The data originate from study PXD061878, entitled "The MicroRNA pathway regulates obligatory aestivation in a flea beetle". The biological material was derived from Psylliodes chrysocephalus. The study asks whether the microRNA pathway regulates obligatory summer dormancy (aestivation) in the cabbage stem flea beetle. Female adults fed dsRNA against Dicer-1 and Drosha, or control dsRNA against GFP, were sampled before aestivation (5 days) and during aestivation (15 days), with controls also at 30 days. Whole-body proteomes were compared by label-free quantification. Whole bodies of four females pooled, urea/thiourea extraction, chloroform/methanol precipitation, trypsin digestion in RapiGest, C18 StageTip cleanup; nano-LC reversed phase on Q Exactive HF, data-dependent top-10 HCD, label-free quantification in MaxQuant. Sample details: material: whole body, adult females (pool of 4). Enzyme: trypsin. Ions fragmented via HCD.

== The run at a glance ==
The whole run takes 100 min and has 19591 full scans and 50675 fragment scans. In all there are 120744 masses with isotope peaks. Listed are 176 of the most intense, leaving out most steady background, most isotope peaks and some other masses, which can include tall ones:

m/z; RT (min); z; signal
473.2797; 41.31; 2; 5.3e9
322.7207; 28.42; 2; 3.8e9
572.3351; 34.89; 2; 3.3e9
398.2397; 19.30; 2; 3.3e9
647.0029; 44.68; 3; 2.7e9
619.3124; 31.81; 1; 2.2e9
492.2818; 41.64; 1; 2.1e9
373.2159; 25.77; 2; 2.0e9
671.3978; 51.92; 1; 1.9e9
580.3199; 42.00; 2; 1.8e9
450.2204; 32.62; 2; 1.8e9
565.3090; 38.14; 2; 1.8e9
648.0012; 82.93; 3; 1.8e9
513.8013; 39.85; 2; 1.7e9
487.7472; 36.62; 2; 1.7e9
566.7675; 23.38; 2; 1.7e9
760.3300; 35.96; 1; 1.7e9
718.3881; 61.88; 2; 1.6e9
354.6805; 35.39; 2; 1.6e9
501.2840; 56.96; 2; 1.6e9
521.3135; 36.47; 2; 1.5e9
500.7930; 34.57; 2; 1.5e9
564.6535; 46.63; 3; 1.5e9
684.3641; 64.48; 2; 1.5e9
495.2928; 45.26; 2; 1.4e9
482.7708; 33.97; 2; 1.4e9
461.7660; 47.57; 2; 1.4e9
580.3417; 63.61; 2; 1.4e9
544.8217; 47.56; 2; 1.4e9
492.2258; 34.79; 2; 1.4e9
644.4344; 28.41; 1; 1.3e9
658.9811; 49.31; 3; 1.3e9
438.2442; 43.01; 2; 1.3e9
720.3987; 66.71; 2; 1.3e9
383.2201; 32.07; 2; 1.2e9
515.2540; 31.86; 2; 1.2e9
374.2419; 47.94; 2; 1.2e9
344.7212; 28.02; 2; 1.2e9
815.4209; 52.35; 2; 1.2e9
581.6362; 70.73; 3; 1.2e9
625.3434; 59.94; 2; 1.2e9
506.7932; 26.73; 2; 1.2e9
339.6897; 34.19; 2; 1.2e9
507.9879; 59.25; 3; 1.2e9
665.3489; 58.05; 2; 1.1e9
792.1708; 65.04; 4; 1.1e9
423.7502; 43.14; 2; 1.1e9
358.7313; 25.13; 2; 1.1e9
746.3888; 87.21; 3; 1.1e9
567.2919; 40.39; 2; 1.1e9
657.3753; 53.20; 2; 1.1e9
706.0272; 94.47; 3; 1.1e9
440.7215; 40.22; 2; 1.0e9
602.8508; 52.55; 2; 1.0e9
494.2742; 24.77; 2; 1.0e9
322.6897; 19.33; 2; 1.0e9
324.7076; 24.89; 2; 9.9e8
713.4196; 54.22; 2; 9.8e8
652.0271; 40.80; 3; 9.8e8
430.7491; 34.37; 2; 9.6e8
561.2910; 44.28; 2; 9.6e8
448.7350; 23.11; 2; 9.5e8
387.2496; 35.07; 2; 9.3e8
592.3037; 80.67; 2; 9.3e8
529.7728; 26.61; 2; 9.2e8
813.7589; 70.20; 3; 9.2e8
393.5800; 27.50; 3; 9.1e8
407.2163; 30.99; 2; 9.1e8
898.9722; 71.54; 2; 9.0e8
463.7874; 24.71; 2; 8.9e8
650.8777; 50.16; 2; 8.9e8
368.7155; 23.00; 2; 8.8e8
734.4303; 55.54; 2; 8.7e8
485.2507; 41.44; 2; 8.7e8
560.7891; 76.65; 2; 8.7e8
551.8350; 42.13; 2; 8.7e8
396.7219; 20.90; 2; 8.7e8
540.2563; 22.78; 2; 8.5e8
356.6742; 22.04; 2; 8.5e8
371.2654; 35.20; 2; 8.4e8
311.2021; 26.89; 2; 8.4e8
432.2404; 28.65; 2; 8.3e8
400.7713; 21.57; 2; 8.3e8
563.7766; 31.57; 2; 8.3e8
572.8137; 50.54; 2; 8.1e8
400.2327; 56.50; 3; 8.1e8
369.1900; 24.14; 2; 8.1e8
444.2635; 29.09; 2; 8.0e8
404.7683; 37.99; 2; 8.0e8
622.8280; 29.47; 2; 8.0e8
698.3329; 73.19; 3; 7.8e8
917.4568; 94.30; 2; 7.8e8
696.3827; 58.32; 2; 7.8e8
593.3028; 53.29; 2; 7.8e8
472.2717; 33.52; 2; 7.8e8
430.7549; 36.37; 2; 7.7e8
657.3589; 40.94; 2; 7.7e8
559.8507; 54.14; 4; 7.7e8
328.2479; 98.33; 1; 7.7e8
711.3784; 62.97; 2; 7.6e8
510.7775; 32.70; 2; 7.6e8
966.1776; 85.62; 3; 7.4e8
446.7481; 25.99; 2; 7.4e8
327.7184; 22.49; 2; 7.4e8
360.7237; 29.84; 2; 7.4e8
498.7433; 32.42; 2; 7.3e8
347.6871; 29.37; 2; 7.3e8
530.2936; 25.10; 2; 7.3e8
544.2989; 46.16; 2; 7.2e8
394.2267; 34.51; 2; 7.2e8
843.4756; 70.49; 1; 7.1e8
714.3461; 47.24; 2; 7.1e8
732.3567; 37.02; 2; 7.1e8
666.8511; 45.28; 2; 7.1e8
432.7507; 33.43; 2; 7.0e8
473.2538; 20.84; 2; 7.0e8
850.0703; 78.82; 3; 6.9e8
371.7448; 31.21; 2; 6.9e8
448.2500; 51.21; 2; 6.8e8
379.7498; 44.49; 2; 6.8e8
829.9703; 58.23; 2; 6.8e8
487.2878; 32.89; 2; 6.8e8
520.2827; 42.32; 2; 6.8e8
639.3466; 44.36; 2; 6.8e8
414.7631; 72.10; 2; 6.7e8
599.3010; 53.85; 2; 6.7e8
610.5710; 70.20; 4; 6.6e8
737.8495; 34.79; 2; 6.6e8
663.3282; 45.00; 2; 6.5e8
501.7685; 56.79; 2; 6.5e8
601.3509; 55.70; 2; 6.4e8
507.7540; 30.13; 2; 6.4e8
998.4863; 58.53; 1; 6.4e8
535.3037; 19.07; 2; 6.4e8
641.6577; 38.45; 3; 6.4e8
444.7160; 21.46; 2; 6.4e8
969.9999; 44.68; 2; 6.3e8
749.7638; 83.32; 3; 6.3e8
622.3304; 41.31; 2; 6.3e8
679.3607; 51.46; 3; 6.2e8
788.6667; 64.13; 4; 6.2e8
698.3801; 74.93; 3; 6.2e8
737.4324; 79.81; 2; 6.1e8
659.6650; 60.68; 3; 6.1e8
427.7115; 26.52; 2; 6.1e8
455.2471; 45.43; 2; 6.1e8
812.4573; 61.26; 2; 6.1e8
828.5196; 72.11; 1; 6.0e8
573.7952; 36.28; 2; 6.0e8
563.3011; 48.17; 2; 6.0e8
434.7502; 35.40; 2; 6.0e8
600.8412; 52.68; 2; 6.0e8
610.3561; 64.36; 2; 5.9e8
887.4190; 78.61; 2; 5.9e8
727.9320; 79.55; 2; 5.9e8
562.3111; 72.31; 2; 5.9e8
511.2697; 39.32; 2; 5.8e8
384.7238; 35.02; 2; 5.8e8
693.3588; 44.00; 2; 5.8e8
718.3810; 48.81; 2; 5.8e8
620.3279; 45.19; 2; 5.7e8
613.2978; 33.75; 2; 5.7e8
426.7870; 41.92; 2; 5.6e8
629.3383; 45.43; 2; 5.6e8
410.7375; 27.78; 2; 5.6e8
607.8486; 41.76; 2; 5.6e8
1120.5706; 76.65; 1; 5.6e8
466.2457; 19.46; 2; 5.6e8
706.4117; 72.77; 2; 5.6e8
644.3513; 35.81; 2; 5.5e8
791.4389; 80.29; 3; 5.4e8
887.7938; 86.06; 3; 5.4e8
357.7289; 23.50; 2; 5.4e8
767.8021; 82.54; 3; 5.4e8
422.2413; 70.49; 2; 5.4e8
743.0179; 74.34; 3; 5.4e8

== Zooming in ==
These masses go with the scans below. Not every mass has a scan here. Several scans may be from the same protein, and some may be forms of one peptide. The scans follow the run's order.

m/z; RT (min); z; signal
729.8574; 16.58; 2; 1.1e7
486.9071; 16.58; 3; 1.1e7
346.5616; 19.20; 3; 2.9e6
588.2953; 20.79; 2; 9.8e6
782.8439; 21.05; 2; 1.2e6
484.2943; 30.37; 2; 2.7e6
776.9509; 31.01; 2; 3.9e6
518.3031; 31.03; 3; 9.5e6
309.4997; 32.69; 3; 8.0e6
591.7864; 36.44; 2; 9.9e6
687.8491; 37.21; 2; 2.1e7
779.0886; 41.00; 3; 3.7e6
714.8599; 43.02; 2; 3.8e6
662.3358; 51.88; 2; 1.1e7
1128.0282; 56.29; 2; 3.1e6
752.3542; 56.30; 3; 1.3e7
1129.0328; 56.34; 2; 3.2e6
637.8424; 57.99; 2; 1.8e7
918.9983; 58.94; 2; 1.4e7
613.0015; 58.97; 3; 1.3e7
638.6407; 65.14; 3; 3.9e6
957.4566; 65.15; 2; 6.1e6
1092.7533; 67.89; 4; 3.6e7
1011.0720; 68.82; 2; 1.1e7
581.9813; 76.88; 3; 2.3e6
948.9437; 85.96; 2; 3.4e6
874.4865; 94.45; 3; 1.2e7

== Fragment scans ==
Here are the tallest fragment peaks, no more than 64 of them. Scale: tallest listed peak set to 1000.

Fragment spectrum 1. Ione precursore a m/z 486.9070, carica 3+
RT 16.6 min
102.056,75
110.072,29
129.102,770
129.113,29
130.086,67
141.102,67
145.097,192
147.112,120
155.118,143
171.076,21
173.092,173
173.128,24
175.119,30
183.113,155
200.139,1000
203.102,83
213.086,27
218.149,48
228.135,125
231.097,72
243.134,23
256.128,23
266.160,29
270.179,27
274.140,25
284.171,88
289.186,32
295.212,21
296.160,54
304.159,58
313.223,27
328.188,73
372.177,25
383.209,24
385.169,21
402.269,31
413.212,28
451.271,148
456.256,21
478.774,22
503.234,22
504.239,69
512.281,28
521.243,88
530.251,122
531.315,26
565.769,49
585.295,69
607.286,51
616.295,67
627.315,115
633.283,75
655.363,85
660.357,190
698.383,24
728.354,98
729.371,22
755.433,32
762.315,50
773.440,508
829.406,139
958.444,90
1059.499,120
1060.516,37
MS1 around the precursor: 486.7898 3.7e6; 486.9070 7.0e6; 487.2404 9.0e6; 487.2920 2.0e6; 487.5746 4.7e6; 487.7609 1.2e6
Candidate sequences:
* NITATETTDVEHK (prob. 0.99)
From: Titin (PSYICH_LOCUS13344, A0A9P0D1M7)
Labelled peaks:
m/z 147.112: y1
m/z 284.171: y2
m/z 413.212: y3
m/z 512.281: y4
m/z 627.315: y5
m/z 728.354: y6
m/z 829.406: y7
m/z 958.444: y8
m/z 1059.499: y9
m/z 530.251: y9(2+)
m/z 565.769: y10(2+)
m/z 616.295: y11(2+)
m/z 228.135: b2
m/z 129.102: y1-18
m/z 130.086: y1-17
m/z 266.160: y2-18
m/z 521.243: y9-18(2+)
m/z 607.286: y11-18(2+)
m/z 200.139: a2
m/z 256.128: int TAT-18
m/z 274.140: int TAT
m/z 102.056: immonium E
m/z 110.072: immonium H
Probably mixed in: AKLEEIAAK (2+, m/z 486.79): y2 218.149, y3 289.186, b3 313.223, y4 402.269, y5 531.315, y6 660.357, b7 755.433, y7 773.440

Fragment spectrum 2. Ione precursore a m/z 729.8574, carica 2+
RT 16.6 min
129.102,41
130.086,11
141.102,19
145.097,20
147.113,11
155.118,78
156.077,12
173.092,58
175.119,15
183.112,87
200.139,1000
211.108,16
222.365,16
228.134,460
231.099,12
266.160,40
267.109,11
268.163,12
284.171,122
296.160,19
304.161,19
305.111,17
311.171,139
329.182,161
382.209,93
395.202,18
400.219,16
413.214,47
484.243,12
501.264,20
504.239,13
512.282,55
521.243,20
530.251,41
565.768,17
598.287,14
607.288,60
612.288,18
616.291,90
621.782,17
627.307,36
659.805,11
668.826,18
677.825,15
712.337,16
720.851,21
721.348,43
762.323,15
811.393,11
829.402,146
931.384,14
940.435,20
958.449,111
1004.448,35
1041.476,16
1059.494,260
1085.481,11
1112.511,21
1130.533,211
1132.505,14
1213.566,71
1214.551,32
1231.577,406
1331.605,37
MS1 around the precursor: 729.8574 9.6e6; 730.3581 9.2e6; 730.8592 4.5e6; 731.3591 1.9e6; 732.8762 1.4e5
The same neutral mass as scan 1, at another charge and at about the same time. Recurring here: that scan's y4, y5, y7, y8, y9, y9(2+), y10(2+) and y11(2+).
Candidate sequences:
* NITATETTDVEHK (prob. 0.99)
From: Titin (PSYICH_LOCUS13344, A0A9P0D1M7)
Labelled peaks:
m/z 147.113: y1
m/z 284.171: y2
m/z 413.214: y3
m/z 512.282: y4
m/z 627.307: y5
m/z 829.402: y7
m/z 958.449: y8
m/z 1059.494: y9
m/z 530.251: y9(2+)
m/z 1130.533: y10
m/z 565.768: y10(2+)
m/z 1231.577: y11
m/z 616.291: y11(2+)
m/z 228.134: b2
m/z 329.182: b3
m/z 400.219: b4
m/z 501.264: b5
m/z 129.102: y1-18
m/z 130.086: y1-17
m/z 266.160: y2-18
m/z 395.202: y3-18
m/z 811.393: y7-18
m/z 940.435: y8-18
m/z 1041.476: y9-18
m/z 521.243: y9-18(2+)
m/z 1112.511: y10-18
m/z 1213.566: y11-18
m/z 1214.551: y11-17
m/z 607.288: y11-18(2+)
m/z 211.108: b2-17
m/z 311.171: b3-18
m/z 382.209: b4-18
m/z 484.243: b5-17
m/z 200.139: a2
m/z 720.851: precursor-18(2+)
m/z 721.348: precursor-17(2+)
m/z 145.097: int TA-28
m/z 173.092: int TA
m/z 231.099: int TE
m/z 267.109: int EH

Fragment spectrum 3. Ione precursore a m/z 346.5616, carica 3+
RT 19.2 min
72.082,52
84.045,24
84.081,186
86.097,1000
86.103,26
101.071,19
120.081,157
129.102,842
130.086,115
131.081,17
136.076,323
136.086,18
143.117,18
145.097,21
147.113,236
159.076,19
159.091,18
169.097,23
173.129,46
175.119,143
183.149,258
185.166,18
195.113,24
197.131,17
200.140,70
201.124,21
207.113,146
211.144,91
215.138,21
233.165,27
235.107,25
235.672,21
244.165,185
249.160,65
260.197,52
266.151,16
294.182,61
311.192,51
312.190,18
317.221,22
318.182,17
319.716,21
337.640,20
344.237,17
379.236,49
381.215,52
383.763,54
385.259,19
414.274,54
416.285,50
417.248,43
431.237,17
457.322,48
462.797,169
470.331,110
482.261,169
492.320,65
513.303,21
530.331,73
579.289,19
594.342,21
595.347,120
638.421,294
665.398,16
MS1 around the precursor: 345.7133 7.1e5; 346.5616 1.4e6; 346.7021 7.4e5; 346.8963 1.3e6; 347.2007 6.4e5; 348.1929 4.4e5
Candidate sequences:
* ISAKPAPIIK (prob. 0.99)
From: Titin (PSYICH_LOCUS13344, A0A9P0D1M7)
Labelled peaks:
m/z 147.113: y1
m/z 260.197: y2
m/z 470.331: y4
m/z 235.672: y4(2+)
m/z 638.421: y6
m/z 319.716: y6(2+)
m/z 383.763: y7(2+)
m/z 462.797: y9(2+)
m/z 201.124: b2
m/z 249.160: b5(2+)
m/z 665.398: b7
m/z 129.102: y1-18
m/z 130.086: y1-17
m/z 173.129: a2
m/z 244.165: a3
m/z 266.151: int PAP
m/z 379.236: int PAPI
m/z 492.320: int PAPII
m/z 84.081: immonium K-17
m/z 86.097: immonium L/I

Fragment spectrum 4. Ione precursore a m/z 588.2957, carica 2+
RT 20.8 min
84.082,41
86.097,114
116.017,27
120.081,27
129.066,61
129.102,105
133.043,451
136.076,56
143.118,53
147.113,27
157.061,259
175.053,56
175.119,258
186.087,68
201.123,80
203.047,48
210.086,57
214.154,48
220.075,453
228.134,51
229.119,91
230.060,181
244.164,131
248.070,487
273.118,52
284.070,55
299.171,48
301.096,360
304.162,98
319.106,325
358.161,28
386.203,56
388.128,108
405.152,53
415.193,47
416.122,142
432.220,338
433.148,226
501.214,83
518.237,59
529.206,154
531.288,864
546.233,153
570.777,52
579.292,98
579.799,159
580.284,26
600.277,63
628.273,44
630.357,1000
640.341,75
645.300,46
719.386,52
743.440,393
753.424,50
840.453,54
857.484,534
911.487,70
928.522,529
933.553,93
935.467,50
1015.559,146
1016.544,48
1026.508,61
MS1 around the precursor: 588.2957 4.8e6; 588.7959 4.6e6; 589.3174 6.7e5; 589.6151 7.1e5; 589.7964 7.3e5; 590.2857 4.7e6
Candidate sequences:
* C[Carbamidomethyl]SANLVVQER (prob. 0.99)
From: Titin (PSYICH_LOCUS13344, A0A9P0D1M7)
Labelled peaks:
m/z 175.119: y1
m/z 304.162: y2
m/z 432.220: y3
m/z 531.288: y4
m/z 630.357: y5
m/z 743.440: y6
m/z 857.484: y7
m/z 928.522: y8
m/z 1015.559: y9
m/z 248.070: b2
m/z 319.106: b3
m/z 433.148: b4
m/z 546.233: b5
m/z 645.300: b6
m/z 415.193: y3-17
m/z 840.453: y7-17
m/z 911.487: y8-17
m/z 230.060: b2-18
m/z 301.096: b3-18
m/z 416.122: b4-17
m/z 529.206: b5-17
m/z 628.273: b6-17
m/z 133.043: a1
m/z 220.075: a2
m/z 405.152: a4
m/z 518.237: a5
m/z 579.292: precursor-18(2+)
m/z 186.087: int AN
m/z 228.134: int NL
m/z 273.118: int SAN
m/z 299.171: int ANL
m/z 386.203: int SANL
m/z 86.097: immonium L/I

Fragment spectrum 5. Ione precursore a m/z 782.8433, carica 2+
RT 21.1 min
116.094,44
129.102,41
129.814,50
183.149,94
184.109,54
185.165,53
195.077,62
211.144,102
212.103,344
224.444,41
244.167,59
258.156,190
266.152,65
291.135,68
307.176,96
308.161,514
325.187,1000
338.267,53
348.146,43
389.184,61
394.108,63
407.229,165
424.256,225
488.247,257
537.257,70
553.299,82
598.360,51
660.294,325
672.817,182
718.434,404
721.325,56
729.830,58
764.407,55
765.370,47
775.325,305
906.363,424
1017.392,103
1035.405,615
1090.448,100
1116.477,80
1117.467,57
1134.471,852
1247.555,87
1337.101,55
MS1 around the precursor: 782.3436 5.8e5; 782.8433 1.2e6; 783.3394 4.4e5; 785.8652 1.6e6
Candidate sequences: no reliable match

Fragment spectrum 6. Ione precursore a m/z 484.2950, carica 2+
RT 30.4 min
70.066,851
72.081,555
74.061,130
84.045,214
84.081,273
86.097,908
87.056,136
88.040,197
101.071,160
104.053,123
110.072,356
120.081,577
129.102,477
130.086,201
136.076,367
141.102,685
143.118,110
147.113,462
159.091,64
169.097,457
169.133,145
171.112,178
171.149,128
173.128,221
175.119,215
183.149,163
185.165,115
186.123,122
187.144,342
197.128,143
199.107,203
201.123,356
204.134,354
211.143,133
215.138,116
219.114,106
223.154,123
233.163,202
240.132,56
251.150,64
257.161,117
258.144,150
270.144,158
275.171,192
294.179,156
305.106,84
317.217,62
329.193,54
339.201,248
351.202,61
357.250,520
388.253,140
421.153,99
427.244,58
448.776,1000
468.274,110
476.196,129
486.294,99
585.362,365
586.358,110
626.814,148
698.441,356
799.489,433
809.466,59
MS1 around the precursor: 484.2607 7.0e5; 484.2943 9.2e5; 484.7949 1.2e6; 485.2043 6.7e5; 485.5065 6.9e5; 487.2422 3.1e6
Candidate sequences:
* APTIVEPLK (prob. 0.99)
From: Titin (PSYICH_LOCUS13344, A0A9P0D1M7)
Labelled peaks:
m/z 147.113: y1
m/z 357.250: y3
m/z 486.294: y4
m/z 585.362: y5
m/z 698.441: y6
m/z 799.489: y7
m/z 448.776: y8(2+)
m/z 169.097: b2
m/z 270.144: b3
m/z 129.102: y1-18
m/z 130.086: y1-17
m/z 141.102: a2
m/z 171.112: int PT-28
m/z 183.149: int PL-28
m/z 187.144: int TI-28
m/z 197.128: int TI-18
m/z 199.107: int PT
m/z 211.143: int PL
m/z 215.138: int TI
m/z 70.066: immonium P
m/z 72.081: immonium V
m/z 74.061: immonium T
m/z 84.045: immonium E-18
m/z 84.081: immonium K-17
m/z 86.097: immonium L/I

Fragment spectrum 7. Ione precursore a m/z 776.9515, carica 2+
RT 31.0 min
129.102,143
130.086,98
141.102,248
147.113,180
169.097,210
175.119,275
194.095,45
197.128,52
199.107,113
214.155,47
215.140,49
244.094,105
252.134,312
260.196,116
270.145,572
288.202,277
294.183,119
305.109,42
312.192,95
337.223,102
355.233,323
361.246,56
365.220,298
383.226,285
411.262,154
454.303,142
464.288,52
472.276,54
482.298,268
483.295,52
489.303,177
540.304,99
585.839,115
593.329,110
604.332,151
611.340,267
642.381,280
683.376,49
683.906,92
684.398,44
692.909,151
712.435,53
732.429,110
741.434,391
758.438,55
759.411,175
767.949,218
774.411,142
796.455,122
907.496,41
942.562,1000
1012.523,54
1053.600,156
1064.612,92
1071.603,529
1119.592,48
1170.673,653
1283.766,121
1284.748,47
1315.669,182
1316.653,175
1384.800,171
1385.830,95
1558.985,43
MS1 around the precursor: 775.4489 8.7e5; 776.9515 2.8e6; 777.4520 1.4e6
Compared with scan 6, this peptide measures about 585.31 Da heavier. The peaks in common include scan 6's b2, b3 and y1. Shifted by that mass: scan 6's y3 to 942.562 (y8 here), y4 to 1071.603 (y9 here), y5 to 1170.673 (y10 here), y6 to 1283.766 (y11 here), y7 to 1384.800 (y12 here).
Candidate sequences:
* APTIVEPLKDQTIK (prob. 0.99)
From: Titin (PSYICH_LOCUS13344, A0A9P0D1M7)
Labelled peaks:
m/z 147.113: y1
m/z 260.196: y2
m/z 361.246: y3
m/z 489.303: y4
m/z 604.332: y5
m/z 732.429: y6
m/z 942.562: y8
m/z 1071.603: y9
m/z 1170.673: y10
m/z 585.839: y10(2+)
m/z 1283.766: y11
m/z 642.381: y11(2+)
m/z 1384.800: y12
m/z 692.909: y12(2+)
m/z 741.434: y13(2+)
m/z 169.097: b2
m/z 270.145: b3
m/z 383.226: b4
m/z 482.298: b5
m/z 611.340: b6
m/z 1064.612: b10
m/z 129.102: y1-18
m/z 130.086: y1-17
m/z 472.276: y4-17
m/z 1053.600: y9-18
m/z 683.906: y12-18(2+)
m/z 684.398: y12-17(2+)
m/z 252.134: b3-18
m/z 365.220: b4-18
m/z 464.288: b5-18
m/z 593.329: b6-18
m/z 141.102: a2
m/z 355.233: a4
m/z 454.303: a5
m/z 767.949: precursor-18(2+)
m/z 197.128: int TI-18
m/z 199.107: int PT
m/z 215.140: int TI
m/z 244.094: int DQ
m/z 294.183: int PTI-18
m/z 312.192: int PTI
m/z 411.262: int PTIV
m/z 540.304: int PTIVE
m/z 683.376: int PLKDQT

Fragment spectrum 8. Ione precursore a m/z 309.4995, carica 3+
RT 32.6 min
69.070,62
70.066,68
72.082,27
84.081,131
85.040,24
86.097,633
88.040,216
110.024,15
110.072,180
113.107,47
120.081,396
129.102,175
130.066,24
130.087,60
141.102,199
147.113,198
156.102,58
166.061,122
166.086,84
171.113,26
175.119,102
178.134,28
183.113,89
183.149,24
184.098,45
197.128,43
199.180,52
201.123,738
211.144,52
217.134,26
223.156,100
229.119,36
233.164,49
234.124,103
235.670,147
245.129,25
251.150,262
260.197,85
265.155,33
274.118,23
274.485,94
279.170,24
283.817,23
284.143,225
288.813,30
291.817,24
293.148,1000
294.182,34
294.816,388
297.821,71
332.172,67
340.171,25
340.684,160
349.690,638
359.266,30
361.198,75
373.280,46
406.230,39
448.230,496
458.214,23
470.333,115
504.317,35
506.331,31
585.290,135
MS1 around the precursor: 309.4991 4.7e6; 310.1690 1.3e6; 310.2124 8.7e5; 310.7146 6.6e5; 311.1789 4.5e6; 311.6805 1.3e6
Candidate sequences:
* DLLHSWR (prob. 0.99)
From: Eukaryotic translation initiation factor 3 subunit M (PSYICH_LOCUS14216, A0A9P0DCH6)
Labelled peaks:
m/z 175.119: y1
m/z 361.198: y2
m/z 448.230: y3
m/z 585.290: y4
m/z 293.148: y4(2+)
m/z 349.690: y5(2+)
m/z 406.230: y6(2+)
m/z 229.119: b2
m/z 284.143: y4-18(2+)
m/z 340.684: y5-18(2+)
m/z 88.040: a1
m/z 201.123: a2
m/z 223.156: int LH-28
m/z 251.150: int LH
m/z 274.118: int SW
m/z 86.097: immonium L/I
m/z 110.072: immonium H

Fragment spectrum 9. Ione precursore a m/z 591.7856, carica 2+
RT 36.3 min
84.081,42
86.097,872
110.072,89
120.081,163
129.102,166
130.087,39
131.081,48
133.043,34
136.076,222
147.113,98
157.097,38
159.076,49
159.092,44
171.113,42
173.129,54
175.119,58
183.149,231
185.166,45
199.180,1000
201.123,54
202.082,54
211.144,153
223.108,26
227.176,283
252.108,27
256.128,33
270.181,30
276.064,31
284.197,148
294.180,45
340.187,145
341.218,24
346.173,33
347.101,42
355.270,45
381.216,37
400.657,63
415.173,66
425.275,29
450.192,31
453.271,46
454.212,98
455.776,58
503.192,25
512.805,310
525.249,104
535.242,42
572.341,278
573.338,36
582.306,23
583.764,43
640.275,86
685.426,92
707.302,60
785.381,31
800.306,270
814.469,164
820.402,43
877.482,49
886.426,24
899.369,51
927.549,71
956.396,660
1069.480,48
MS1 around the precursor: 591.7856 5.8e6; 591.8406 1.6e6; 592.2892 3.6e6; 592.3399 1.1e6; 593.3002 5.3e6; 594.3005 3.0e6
Candidate sequences:
* IIGVC[Carbamidomethyl]DAC[Carbamidomethyl]FK (prob. 0.99)
From: Eukaryotic translation initiation factor 3 subunit M (PSYICH_LOCUS14216, A0A9P0DCH6)
Labelled peaks:
m/z 147.113: y1
m/z 294.180: y2
m/z 454.212: y3
m/z 525.249: y4
m/z 640.275: y5
m/z 800.306: y6
m/z 400.657: y6(2+)
m/z 899.369: y7
m/z 450.192: y7(2+)
m/z 956.396: y8
m/z 1069.480: y9
m/z 535.242: y9(2+)
m/z 227.176: b2
m/z 284.197: b3
m/z 129.102: y1-18
m/z 130.087: y1-17
m/z 199.180: a2
m/z 157.097: int GV
m/z 171.113: int IG
m/z 270.181: int IGV
m/z 276.064: int C[Carbamidomethyl]D
m/z 347.101: int C[Carbamidomethyl]DA
m/z 84.081: immonium K-17
m/z 86.097: immonium L/I
m/z 120.081: immonium F
m/z 133.043: immonium C(cam)

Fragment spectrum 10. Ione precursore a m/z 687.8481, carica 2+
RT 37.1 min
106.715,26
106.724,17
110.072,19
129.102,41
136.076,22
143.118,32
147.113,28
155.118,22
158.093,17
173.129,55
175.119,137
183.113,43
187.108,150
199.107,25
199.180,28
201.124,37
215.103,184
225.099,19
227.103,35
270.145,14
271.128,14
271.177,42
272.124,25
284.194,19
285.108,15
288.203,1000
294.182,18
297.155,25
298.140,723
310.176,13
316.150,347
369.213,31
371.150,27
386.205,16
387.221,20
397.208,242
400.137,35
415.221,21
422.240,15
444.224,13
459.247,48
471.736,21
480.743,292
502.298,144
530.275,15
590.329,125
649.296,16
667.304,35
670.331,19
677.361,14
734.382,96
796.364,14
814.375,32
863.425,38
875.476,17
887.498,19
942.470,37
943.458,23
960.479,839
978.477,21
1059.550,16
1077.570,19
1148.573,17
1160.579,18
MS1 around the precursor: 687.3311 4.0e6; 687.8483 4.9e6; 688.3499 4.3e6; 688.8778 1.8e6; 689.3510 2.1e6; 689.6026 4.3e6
Candidate sequences:
* DVTVPEGSPAQFK (prob. 0.99)
From: Titin (PSYICH_LOCUS13344, A0A9P0D1M7)
Labelled peaks:
m/z 147.113: y1
m/z 294.182: y2
m/z 422.240: y3
m/z 590.329: y5
m/z 677.361: y6
m/z 734.382: y7
m/z 863.425: y8
m/z 960.479: y9
m/z 480.743: y9(2+)
m/z 1059.550: y10
m/z 530.275: y10(2+)
m/z 215.103: b2
m/z 316.150: b3
m/z 415.221: b4
m/z 129.102: y1-18
m/z 942.470: y9-18
m/z 943.458: y9-17
m/z 471.736: y9-18(2+)
m/z 298.140: b3-18
m/z 397.208: b4-18
m/z 187.108: a2
m/z 387.221: a4
m/z 173.129: int VT-28
m/z 183.113: int VT-18
m/z 199.107: int PE-28
m/z 201.124: int VT
m/z 227.103: int PE
m/z 297.155: int PAQ
m/z 444.224: int PAQF

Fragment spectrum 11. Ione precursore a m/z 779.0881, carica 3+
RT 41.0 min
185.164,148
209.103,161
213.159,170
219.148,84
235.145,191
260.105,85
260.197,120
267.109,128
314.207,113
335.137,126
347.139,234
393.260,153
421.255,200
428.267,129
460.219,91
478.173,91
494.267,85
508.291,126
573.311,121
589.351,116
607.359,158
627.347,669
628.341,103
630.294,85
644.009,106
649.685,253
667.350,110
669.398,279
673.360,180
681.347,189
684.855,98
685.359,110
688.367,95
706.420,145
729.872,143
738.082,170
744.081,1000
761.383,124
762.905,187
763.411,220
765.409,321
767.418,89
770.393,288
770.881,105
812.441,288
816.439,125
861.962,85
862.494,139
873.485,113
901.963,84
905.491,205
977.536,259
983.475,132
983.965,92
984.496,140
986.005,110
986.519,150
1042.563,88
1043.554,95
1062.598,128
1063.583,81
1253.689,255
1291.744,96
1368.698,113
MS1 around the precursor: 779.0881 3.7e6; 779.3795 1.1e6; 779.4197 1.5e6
Candidate sequences: none found

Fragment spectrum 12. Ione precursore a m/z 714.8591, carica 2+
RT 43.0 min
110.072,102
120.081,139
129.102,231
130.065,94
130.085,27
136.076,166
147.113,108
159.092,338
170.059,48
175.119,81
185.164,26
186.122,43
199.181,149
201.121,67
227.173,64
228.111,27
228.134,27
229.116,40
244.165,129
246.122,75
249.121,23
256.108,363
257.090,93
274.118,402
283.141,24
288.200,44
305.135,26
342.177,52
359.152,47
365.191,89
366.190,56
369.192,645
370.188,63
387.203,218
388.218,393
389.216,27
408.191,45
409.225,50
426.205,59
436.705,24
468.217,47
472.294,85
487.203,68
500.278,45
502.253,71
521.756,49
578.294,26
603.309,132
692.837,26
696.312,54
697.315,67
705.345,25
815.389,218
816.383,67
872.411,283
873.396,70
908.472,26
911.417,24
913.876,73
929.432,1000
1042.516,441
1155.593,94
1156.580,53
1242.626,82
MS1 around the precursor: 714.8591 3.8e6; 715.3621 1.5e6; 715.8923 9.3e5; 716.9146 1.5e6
Candidate sequences:
* WSIIGGPDTNPGSK (prob. 0.99)
From: Sushi domain-containing protein (PSYICH_LOCUS70, A0A9P0CID1)
Labelled peaks:
m/z 147.113: y1
m/z 388.218: y4
m/z 603.309: y6
m/z 815.389: y8
m/z 872.411: y9
m/z 436.705: y9(2+)
m/z 929.432: y10
m/z 1042.516: y11
m/z 521.756: y11(2+)
m/z 1155.593: y12
m/z 1242.626: y13
m/z 274.118: b2
m/z 387.203: b3
m/z 129.102: y1-18
m/z 130.085: y1-17
m/z 911.417: y10-18
m/z 256.108: b2-18
m/z 369.192: b3-18
m/z 246.122: a2
m/z 199.181: int II-28
m/z 201.121: int SI
m/z 227.173: int II
m/z 228.134: int IGG
m/z 159.092: immonium W

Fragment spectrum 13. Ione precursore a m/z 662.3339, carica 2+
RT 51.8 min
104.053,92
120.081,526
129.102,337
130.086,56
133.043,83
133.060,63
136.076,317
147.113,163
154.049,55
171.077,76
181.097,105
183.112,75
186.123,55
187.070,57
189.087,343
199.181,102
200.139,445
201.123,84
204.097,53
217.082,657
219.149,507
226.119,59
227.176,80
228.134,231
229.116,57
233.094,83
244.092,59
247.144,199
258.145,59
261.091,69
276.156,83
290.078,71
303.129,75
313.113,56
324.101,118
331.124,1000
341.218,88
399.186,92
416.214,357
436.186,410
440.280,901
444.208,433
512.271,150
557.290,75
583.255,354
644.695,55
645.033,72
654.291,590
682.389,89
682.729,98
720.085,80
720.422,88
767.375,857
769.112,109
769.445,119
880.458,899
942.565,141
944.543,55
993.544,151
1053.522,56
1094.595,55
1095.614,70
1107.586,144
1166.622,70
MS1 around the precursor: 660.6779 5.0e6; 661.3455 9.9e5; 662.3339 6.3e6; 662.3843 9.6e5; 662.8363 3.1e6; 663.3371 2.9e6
Candidate sequences:
* SENIILAFC[Carbamidomethyl]EK (prob. 0.99)
From: Eukaryotic translation initiation factor 3 subunit M (PSYICH_LOCUS14216, A0A9P0DCH6)
Labelled peaks:
m/z 147.113: y1
m/z 276.156: y2
m/z 436.186: y3
m/z 583.255: y4
m/z 654.291: y5
m/z 767.375: y6
m/z 880.458: y7
m/z 993.544: y8
m/z 1107.586: y9
m/z 217.082: b2
m/z 331.124: b3
m/z 444.208: b4
m/z 557.290: b5
m/z 129.102: y1-18
m/z 130.086: y1-17
m/z 258.145: y2-18
m/z 313.113: b3-18
m/z 189.087: a2
m/z 303.129: a3
m/z 416.214: a4
m/z 199.181: int II-28
m/z 200.139: int NI-28
m/z 227.176: int II
m/z 228.134: int NI
m/z 244.092: int EN
m/z 290.078: int C[Carbamidomethyl]E
m/z 341.218: int NII
m/z 120.081: immonium F
m/z 133.043: immonium C(cam)

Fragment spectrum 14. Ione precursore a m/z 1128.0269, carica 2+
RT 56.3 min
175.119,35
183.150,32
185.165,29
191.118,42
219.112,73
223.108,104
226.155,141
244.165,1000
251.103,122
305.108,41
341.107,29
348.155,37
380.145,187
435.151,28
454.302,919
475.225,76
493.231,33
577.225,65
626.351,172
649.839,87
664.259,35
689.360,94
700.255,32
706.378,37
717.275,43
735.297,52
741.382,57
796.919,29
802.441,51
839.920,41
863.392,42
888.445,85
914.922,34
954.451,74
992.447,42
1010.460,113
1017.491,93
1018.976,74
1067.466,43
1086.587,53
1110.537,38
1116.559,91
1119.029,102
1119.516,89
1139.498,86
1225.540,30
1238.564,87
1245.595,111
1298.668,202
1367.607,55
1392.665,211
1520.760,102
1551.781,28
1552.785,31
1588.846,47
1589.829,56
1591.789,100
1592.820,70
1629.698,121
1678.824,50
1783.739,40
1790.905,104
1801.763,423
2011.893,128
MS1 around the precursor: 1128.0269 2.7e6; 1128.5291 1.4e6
Candidate sequences:
* AFENDSAKFEVEFDGDPLPK (prob. 0.99)
From: Titin (PSYICH_LOCUS13344, A0A9P0D1M7)
Labelled peaks:
m/z 244.165: y2
m/z 454.302: y4
m/z 626.351: y6
m/z 741.382: y7
m/z 888.445: y8
m/z 1017.491: y9
m/z 1116.559: y10
m/z 1245.595: y11
m/z 1392.665: y12
m/z 1520.760: y13
m/z 1591.789: y14
m/z 1678.824: y15
m/z 839.920: y15(2+)
m/z 954.451: y17(2+)
m/z 1018.976: y18(2+)
m/z 219.112: b2
m/z 348.155: b3
m/z 577.225: b5
m/z 664.259: b6
m/z 735.297: b7
m/z 863.392: b8
m/z 1010.460: b9
m/z 1139.498: b10
m/z 1238.564: b11
m/z 1367.607: b12
m/z 1629.698: b14
m/z 1801.763: b16
m/z 2011.893: b18
m/z 226.155: y2-18
m/z 717.275: b7-18
m/z 992.447: b9-18
m/z 1783.739: b16-18
m/z 191.118: a2
m/z 1119.029: precursor-18(2+)
m/z 1119.516: precursor-17(2+)
m/z 435.151: int FDGD

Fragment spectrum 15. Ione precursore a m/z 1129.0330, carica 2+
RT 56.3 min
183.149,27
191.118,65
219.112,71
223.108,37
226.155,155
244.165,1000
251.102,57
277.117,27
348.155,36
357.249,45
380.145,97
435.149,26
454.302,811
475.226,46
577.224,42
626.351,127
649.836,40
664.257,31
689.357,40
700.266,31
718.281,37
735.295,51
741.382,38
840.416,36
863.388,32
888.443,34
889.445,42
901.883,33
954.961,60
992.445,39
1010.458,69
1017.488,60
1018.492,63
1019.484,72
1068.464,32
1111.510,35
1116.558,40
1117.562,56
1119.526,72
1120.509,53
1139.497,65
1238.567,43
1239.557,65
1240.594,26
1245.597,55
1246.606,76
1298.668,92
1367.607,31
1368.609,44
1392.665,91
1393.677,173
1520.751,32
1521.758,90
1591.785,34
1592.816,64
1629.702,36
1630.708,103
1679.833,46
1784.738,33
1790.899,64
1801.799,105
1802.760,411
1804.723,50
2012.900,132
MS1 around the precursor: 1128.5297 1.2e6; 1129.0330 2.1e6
Candidate sequences:
* AFENDSAKFEVEFDGDPLPK as its M+2 isotope (prob. 0.99)
From: Titin (PSYICH_LOCUS13344, A0A9P0D1M7)
Labelled peaks:
m/z 244.165: y2
m/z 357.249: y3
m/z 454.302: y4
m/z 626.351: y6
m/z 741.382: y7
m/z 888.443: y8
m/z 1017.488: y9
m/z 1116.558: y10
m/z 1245.597: y11
m/z 1392.665: y12
m/z 1520.751: y13
m/z 1591.785: y14
m/z 219.112: b2
m/z 348.155: b3
m/z 577.224: b5
m/z 664.257: b6
m/z 735.295: b7
m/z 863.388: b8
m/z 1010.458: b9
m/z 1139.497: b10
m/z 1238.567: b11
m/z 1367.607: b12
m/z 1629.702: b14
m/z 226.155: y2-18
m/z 992.445: b9-18
m/z 1784.738: b16-17
m/z 191.118: a2
m/z 1111.510: a10
m/z 277.117: int FE
m/z 435.149: int FDGD
m/z 889.445: y8 M+1
m/z 1018.492: y9 M+1
m/z 1117.562: y10 M+1
m/z 1246.606: y11 M+1
m/z 1368.609: b12 M+1
m/z 1393.677: y12 M+1
m/z 1521.758: y13 M+1
m/z 1630.708: b14 M+1

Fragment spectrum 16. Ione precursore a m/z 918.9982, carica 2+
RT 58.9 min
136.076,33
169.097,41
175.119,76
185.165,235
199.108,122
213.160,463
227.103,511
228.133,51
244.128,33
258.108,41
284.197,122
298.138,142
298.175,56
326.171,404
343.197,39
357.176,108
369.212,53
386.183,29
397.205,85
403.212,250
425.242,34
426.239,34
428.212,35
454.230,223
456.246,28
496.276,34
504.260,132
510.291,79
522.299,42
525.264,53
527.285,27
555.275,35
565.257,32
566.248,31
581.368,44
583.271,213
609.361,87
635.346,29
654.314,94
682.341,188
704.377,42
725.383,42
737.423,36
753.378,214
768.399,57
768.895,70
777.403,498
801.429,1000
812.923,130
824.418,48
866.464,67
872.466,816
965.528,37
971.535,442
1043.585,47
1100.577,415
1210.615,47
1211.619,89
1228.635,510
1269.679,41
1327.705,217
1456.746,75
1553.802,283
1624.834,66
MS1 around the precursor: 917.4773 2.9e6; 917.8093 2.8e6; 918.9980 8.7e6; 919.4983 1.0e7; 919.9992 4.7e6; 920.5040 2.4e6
Candidate sequences:
* VLAPEVQEVAPSLTPMR (prob. 0.99)
From: Titin (PSYICH_LOCUS13344, A0A9P0D1M7)
Labelled peaks:
m/z 175.119: y1
m/z 403.212: y3
m/z 504.260: y4
m/z 704.377: y6
m/z 801.429: y7
m/z 872.466: y8
m/z 971.535: y9
m/z 1100.577: y10
m/z 1228.635: y11
m/z 1327.705: y12
m/z 1456.746: y13
m/z 1553.802: y14
m/z 777.403: y14(2+)
m/z 1624.834: y15
m/z 812.923: y15(2+)
m/z 213.160: b2
m/z 284.197: b3
m/z 510.291: b5
m/z 609.361: b6
m/z 737.423: b7
m/z 866.464: b8
m/z 965.528: b9
m/z 386.183: y3-17
m/z 1210.615: y11-18
m/z 1211.619: y11-17
m/z 768.399: y14-18(2+)
m/z 768.895: y14-17(2+)
m/z 185.165: a2
m/z 581.368: a6
m/z 169.097: int AP
m/z 199.108: int TP
m/z 227.103: int PE
m/z 228.133: int VQ
m/z 258.108: int QE
m/z 298.138: int APE
m/z 298.175: int PSL
m/z 326.171: int PEV
m/z 357.176: int EVQ
m/z 369.212: int APSL
m/z 397.205: int APEV
m/z 428.212: int QEVA
m/z 454.230: int PEVQ
m/z 456.246: int VQEV
m/z 496.276: int PSLTP
m/z 583.271: int PEVQE
m/z 682.341: int PEVQEV

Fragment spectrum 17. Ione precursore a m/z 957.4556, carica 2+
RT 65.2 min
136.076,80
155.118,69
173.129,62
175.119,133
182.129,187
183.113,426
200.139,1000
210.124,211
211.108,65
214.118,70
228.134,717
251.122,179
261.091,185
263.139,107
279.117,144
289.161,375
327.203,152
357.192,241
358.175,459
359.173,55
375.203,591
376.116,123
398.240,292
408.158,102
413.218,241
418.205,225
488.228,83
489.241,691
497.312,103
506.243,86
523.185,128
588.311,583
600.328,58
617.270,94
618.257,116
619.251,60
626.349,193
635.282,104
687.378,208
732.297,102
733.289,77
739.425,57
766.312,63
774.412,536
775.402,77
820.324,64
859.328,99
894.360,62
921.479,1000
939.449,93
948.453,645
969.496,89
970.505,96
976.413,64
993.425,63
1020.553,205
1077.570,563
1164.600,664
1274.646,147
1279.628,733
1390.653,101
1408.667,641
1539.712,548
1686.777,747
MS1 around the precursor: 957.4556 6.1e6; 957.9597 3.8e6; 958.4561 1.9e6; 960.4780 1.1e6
Candidate sequences:
* QVFMEDSGVFSVVAENR (prob. 0.99)
From: Titin (PSYICH_LOCUS13344, A0A9P0D1M7)
Labelled peaks:
m/z 175.119: y1
m/z 289.161: y2
m/z 418.205: y3
m/z 489.241: y4
m/z 588.311: y5
m/z 687.378: y6
m/z 774.412: y7
m/z 921.479: y8
m/z 1020.553: y9
m/z 1077.570: y10
m/z 1164.600: y11
m/z 1279.628: y12
m/z 1408.667: y13
m/z 1539.712: y14
m/z 1686.777: y15
m/z 228.134: b2
m/z 375.203: b3
m/z 506.243: b4
m/z 635.282: b5
m/z 894.360: b8
m/z 993.425: b9
m/z 1390.653: y13-18
m/z 210.124: b2-18
m/z 211.108: b2-17
m/z 357.192: b3-18
m/z 358.175: b3-17
m/z 488.228: b4-18
m/z 617.270: b5-18
m/z 618.257: b5-17
m/z 732.297: b6-18
m/z 733.289: b6-17
m/z 820.324: b7-17
m/z 976.413: b9-17
m/z 200.139: a2
m/z 948.453: precursor-18(2+)
m/z 251.122: int FM-28
m/z 261.091: int ME
m/z 279.117: int FM
m/z 376.116: int MED
m/z 408.158: int FME
m/z 523.185: int FMED

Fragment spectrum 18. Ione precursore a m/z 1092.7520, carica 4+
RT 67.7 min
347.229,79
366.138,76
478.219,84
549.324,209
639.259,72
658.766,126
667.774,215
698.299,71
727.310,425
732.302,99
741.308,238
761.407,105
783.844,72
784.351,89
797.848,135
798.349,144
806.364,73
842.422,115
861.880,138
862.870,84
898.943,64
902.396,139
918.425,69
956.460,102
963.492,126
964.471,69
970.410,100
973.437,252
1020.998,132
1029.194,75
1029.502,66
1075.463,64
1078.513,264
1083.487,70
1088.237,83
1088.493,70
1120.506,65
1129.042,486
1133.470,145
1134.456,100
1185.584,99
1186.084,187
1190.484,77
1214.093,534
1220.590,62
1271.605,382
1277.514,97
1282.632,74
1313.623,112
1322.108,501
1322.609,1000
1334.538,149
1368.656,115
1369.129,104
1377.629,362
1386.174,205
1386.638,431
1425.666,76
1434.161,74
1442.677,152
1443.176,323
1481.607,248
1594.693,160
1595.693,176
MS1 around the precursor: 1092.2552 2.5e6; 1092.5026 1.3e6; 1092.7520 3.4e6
Candidate sequences: no reliable match

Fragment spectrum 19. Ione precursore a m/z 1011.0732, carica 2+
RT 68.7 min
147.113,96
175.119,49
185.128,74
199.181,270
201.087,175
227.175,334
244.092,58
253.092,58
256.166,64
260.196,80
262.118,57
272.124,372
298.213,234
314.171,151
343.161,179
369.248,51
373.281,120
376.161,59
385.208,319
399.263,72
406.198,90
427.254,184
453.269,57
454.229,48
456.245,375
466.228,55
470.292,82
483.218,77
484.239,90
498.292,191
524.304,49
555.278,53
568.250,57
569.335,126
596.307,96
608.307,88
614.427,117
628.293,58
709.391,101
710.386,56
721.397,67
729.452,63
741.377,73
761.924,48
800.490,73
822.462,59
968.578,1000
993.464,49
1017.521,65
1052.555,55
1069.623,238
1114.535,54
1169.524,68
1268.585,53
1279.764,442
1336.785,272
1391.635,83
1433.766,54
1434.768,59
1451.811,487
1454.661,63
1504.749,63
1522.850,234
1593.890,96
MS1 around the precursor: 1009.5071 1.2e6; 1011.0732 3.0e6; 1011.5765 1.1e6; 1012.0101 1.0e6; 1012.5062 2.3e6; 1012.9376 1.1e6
Candidate sequences: no peptide assigned

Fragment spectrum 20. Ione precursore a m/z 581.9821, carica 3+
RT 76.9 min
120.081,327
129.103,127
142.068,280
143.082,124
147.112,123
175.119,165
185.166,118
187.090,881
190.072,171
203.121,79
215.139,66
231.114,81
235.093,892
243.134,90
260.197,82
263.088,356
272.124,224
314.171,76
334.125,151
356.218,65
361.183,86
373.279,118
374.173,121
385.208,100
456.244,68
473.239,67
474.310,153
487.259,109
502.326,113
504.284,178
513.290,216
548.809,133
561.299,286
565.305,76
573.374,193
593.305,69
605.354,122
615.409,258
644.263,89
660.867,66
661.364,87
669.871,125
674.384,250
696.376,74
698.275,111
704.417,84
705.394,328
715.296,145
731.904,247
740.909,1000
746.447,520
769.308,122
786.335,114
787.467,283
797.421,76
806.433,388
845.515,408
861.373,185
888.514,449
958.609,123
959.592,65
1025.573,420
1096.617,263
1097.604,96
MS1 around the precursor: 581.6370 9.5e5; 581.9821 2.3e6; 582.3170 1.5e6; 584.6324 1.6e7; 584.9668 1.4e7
Candidate sequences:
* ANNSEQAALVMIELLK (prob. 0.99)
From: Eukaryotic translation initiation factor 3 subunit M (PSYICH_LOCUS14216, A0A9P0DCH6)
Labelled peaks:
m/z 147.112: y1
m/z 260.197: y2
m/z 373.279: y3
m/z 502.326: y4
m/z 615.409: y5
m/z 746.447: y6
m/z 845.515: y7
m/z 958.609: y8
m/z 644.263: b6
m/z 715.296: b7
m/z 786.335: b8
m/z 129.103: y1-18
m/z 698.275: b7-17
m/z 769.308: b8-17
Probably mixed in: MMAAELAHTLLSLGER (3+, m/z 581.64): y1 175.119, b2 263.088, b3 334.125, y3 361.183, y5 561.299, y6 674.384, y7 787.467, y8 888.514, y9 1025.573, y10 1096.617

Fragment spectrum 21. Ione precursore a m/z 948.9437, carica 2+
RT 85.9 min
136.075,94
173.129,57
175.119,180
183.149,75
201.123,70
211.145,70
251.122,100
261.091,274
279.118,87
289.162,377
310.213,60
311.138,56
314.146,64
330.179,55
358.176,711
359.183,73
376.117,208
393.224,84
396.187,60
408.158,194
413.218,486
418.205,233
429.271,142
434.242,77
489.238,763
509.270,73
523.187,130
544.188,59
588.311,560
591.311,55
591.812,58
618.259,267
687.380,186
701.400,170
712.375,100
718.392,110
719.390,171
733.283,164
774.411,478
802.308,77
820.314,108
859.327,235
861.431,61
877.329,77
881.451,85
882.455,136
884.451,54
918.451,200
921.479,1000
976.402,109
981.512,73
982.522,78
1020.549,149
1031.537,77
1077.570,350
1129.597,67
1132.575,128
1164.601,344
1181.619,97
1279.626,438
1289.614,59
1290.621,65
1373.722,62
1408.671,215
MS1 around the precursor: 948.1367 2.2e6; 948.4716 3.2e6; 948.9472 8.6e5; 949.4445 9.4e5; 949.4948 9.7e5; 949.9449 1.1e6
Relative to scan 17, this peptide measures about 17.02 Da lighter. Recurring here: that scan's y5, y6, y7, y8, y9, y10, y11 and y12. Moved by the same mass: scan 17's b3 to 358.176, b5 to 618.259, b9 to 976.402.
Candidate sequences:
* [Gln->pyro-Glu]-QVFMEDSGVFSVVAENR (prob. 0.99)
From: Titin (PSYICH_LOCUS13344, A0A9P0D1M7)
Labelled peaks:
m/z 175.119: y1
m/z 289.162: y2
m/z 418.205: y3
m/z 489.238: y4
m/z 588.311: y5
m/z 687.380: y6
m/z 774.411: y7
m/z 921.479: y8
m/z 1020.549: y9
m/z 1077.570: y10
m/z 1164.601: y11
m/z 1279.626: y12
m/z 358.176: b3
m/z 618.259: b5
m/z 733.283: b6
m/z 820.314: b7
m/z 976.402: b9
m/z 802.308: b7-18
m/z 859.327: b8-18
m/z 330.179: a3
m/z 251.122: int FM-28
m/z 261.091: int ME
m/z 279.118: int FM
m/z 376.117: int MED
m/z 408.158: int FME
m/z 523.187: int FMED

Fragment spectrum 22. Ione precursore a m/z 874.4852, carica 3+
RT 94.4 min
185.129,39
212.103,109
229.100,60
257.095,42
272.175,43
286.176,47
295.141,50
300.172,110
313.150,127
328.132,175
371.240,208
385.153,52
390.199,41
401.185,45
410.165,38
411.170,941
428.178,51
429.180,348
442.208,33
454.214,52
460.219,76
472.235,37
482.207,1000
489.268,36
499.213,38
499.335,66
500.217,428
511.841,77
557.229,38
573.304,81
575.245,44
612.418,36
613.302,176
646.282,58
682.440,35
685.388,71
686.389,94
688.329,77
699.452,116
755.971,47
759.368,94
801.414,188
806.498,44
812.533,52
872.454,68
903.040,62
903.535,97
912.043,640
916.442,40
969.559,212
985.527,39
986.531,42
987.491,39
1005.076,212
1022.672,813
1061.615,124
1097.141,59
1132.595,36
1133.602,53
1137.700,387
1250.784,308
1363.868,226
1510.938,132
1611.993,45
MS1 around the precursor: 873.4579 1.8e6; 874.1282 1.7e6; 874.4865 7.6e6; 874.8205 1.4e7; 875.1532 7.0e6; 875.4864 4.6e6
Candidate sequences:
* C[Pyro-carbamidomethyl]IATALADPNTFLLDPLLSLKPVR (prob. 0.75)
From: Eukaryotic translation initiation factor 3 subunit M (PSYICH_LOCUS14216, A0A9P0DCH6), if the peptide is right
Labelled peaks:
m/z 371.240: y3
m/z 499.335: y4
m/z 612.418: y5
m/z 699.452: y6
m/z 812.533: y7
m/z 1022.672: y9
m/z 511.841: y9(2+)
m/z 1137.700: y10
m/z 1250.784: y11
m/z 1363.868: y12
m/z 682.440: y12(2+)
m/z 1510.938: y13
m/z 755.971: y13(2+)
m/z 1611.993: y14
m/z 806.498: y14(2+)
m/z 912.043: y16(2+)
m/z 969.559: y17(2+)
m/z 1005.076: y18(2+)
m/z 1061.615: y19(2+)
m/z 1097.141: y20(2+)
m/z 257.095: b2
m/z 328.132: b3
m/z 429.180: b4
m/z 500.217: b5
m/z 613.302: b6
m/z 903.040: y16-18(2+)
m/z 903.535: y16-17(2+)
m/z 411.170: b4-18
m/z 482.207: b5-18
m/z 229.100: a2
m/z 401.185: a4
m/z 185.129: int IA
m/z 212.103: int PN
m/z 286.176: int IAT
m/z 295.141: int PNT-18
m/z 313.150: int PNT
m/z 428.178: int DPNT
m/z 460.219: int PNTF
m/z 489.268: int FLLD
m/z 573.304: int PNTFL
m/z 686.389: int PNTFLL

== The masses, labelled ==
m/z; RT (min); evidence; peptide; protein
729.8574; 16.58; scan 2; NITATETTDVEHK; Titin (A0A9P0D1M7)
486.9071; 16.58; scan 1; NITATETTDVEHK; Titin (A0A9P0D1M7)
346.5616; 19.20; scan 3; ISAKPAPIIK; Titin (A0A9P0D1M7)
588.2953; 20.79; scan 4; C[Carbamidomethyl]SANLVVQER; Titin (A0A9P0D1M7)
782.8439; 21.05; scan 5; unknown; -
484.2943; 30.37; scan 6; APTIVEPLK; Titin (A0A9P0D1M7)
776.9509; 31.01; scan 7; APTIVEPLKDQTIK; Titin (A0A9P0D1M7)
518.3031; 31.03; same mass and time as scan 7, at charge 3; APTIVEPLKDQTIK; Titin (A0A9P0D1M7)
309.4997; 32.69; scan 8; DLLHSWR; Eukaryotic translation initiation factor 3 subunit M (A0A9P0DCH6)
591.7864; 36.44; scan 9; IIGVC[Carbamidomethyl]DAC[Carbamidomethyl]FK; Eukaryotic translation initiation factor 3 subunit M (A0A9P0DCH6)
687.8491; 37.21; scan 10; DVTVPEGSPAQFK; Titin (A0A9P0D1M7)
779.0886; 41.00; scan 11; unknown; -
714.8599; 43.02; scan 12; WSIIGGPDTNPGSK; Sushi domain-containing protein (A0A9P0CID1)
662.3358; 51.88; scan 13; SENIILAFC[Carbamidomethyl]EK; Eukaryotic translation initiation factor 3 subunit M (A0A9P0DCH6)
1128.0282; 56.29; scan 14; AFENDSAKFEVEFDGDPLPK; Titin (A0A9P0D1M7)
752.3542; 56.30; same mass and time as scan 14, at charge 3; AFENDSAKFEVEFDGDPLPK; Titin (A0A9P0D1M7)
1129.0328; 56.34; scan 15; AFENDSAKFEVEFDGDPLPK as its M+2 isotope; Titin (A0A9P0D1M7)
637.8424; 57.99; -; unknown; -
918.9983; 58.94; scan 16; VLAPEVQEVAPSLTPMR; Titin (A0A9P0D1M7)
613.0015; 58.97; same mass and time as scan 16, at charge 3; VLAPEVQEVAPSLTPMR; Titin (A0A9P0D1M7)
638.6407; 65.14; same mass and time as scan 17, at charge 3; QVFMEDSGVFSVVAENR; Titin (A0A9P0D1M7)
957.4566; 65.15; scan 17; QVFMEDSGVFSVVAENR; Titin (A0A9P0D1M7)
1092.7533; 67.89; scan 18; unknown; -
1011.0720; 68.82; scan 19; unknown; -
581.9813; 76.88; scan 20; ANNSEQAALVMIELLK; Eukaryotic translation initiation factor 3 subunit M (A0A9P0DCH6)
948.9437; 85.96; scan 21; [Gln->pyro-Glu]-QVFMEDSGVFSVVAENR; Titin (A0A9P0D1M7)
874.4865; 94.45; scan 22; C[Pyro-carbamidomethyl]IATALADPNTFLLDPLLSLKPVR (uncertain); Eukaryotic translation initiation factor 3 subunit M (A0A9P0DCH6), if the peptide is right

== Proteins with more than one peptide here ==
- Scans 1, 2, 3, 4, 6, 7, 10, 14, 15, 16, 17 and 21: 9 peptides of Titin (PSYICH_LOCUS13344, A0A9P0D1M7). These scans cover residues 4384-4396, 4425-4444, 4475-4491, 4497-4506, 4626-4639, 4650-4659 and 4716-4745 of its 4818 residues.
- Scans 8, 9, 13 and 20: 4 peptides of Eukaryotic translation initiation factor 3 subunit M (PSYICH_LOCUS14216, A0A9P0DCH6). These scans cover residues 46-55, 81-91, 177-192 and 354-360 of its 384 residues. Scan 22 may belong here too.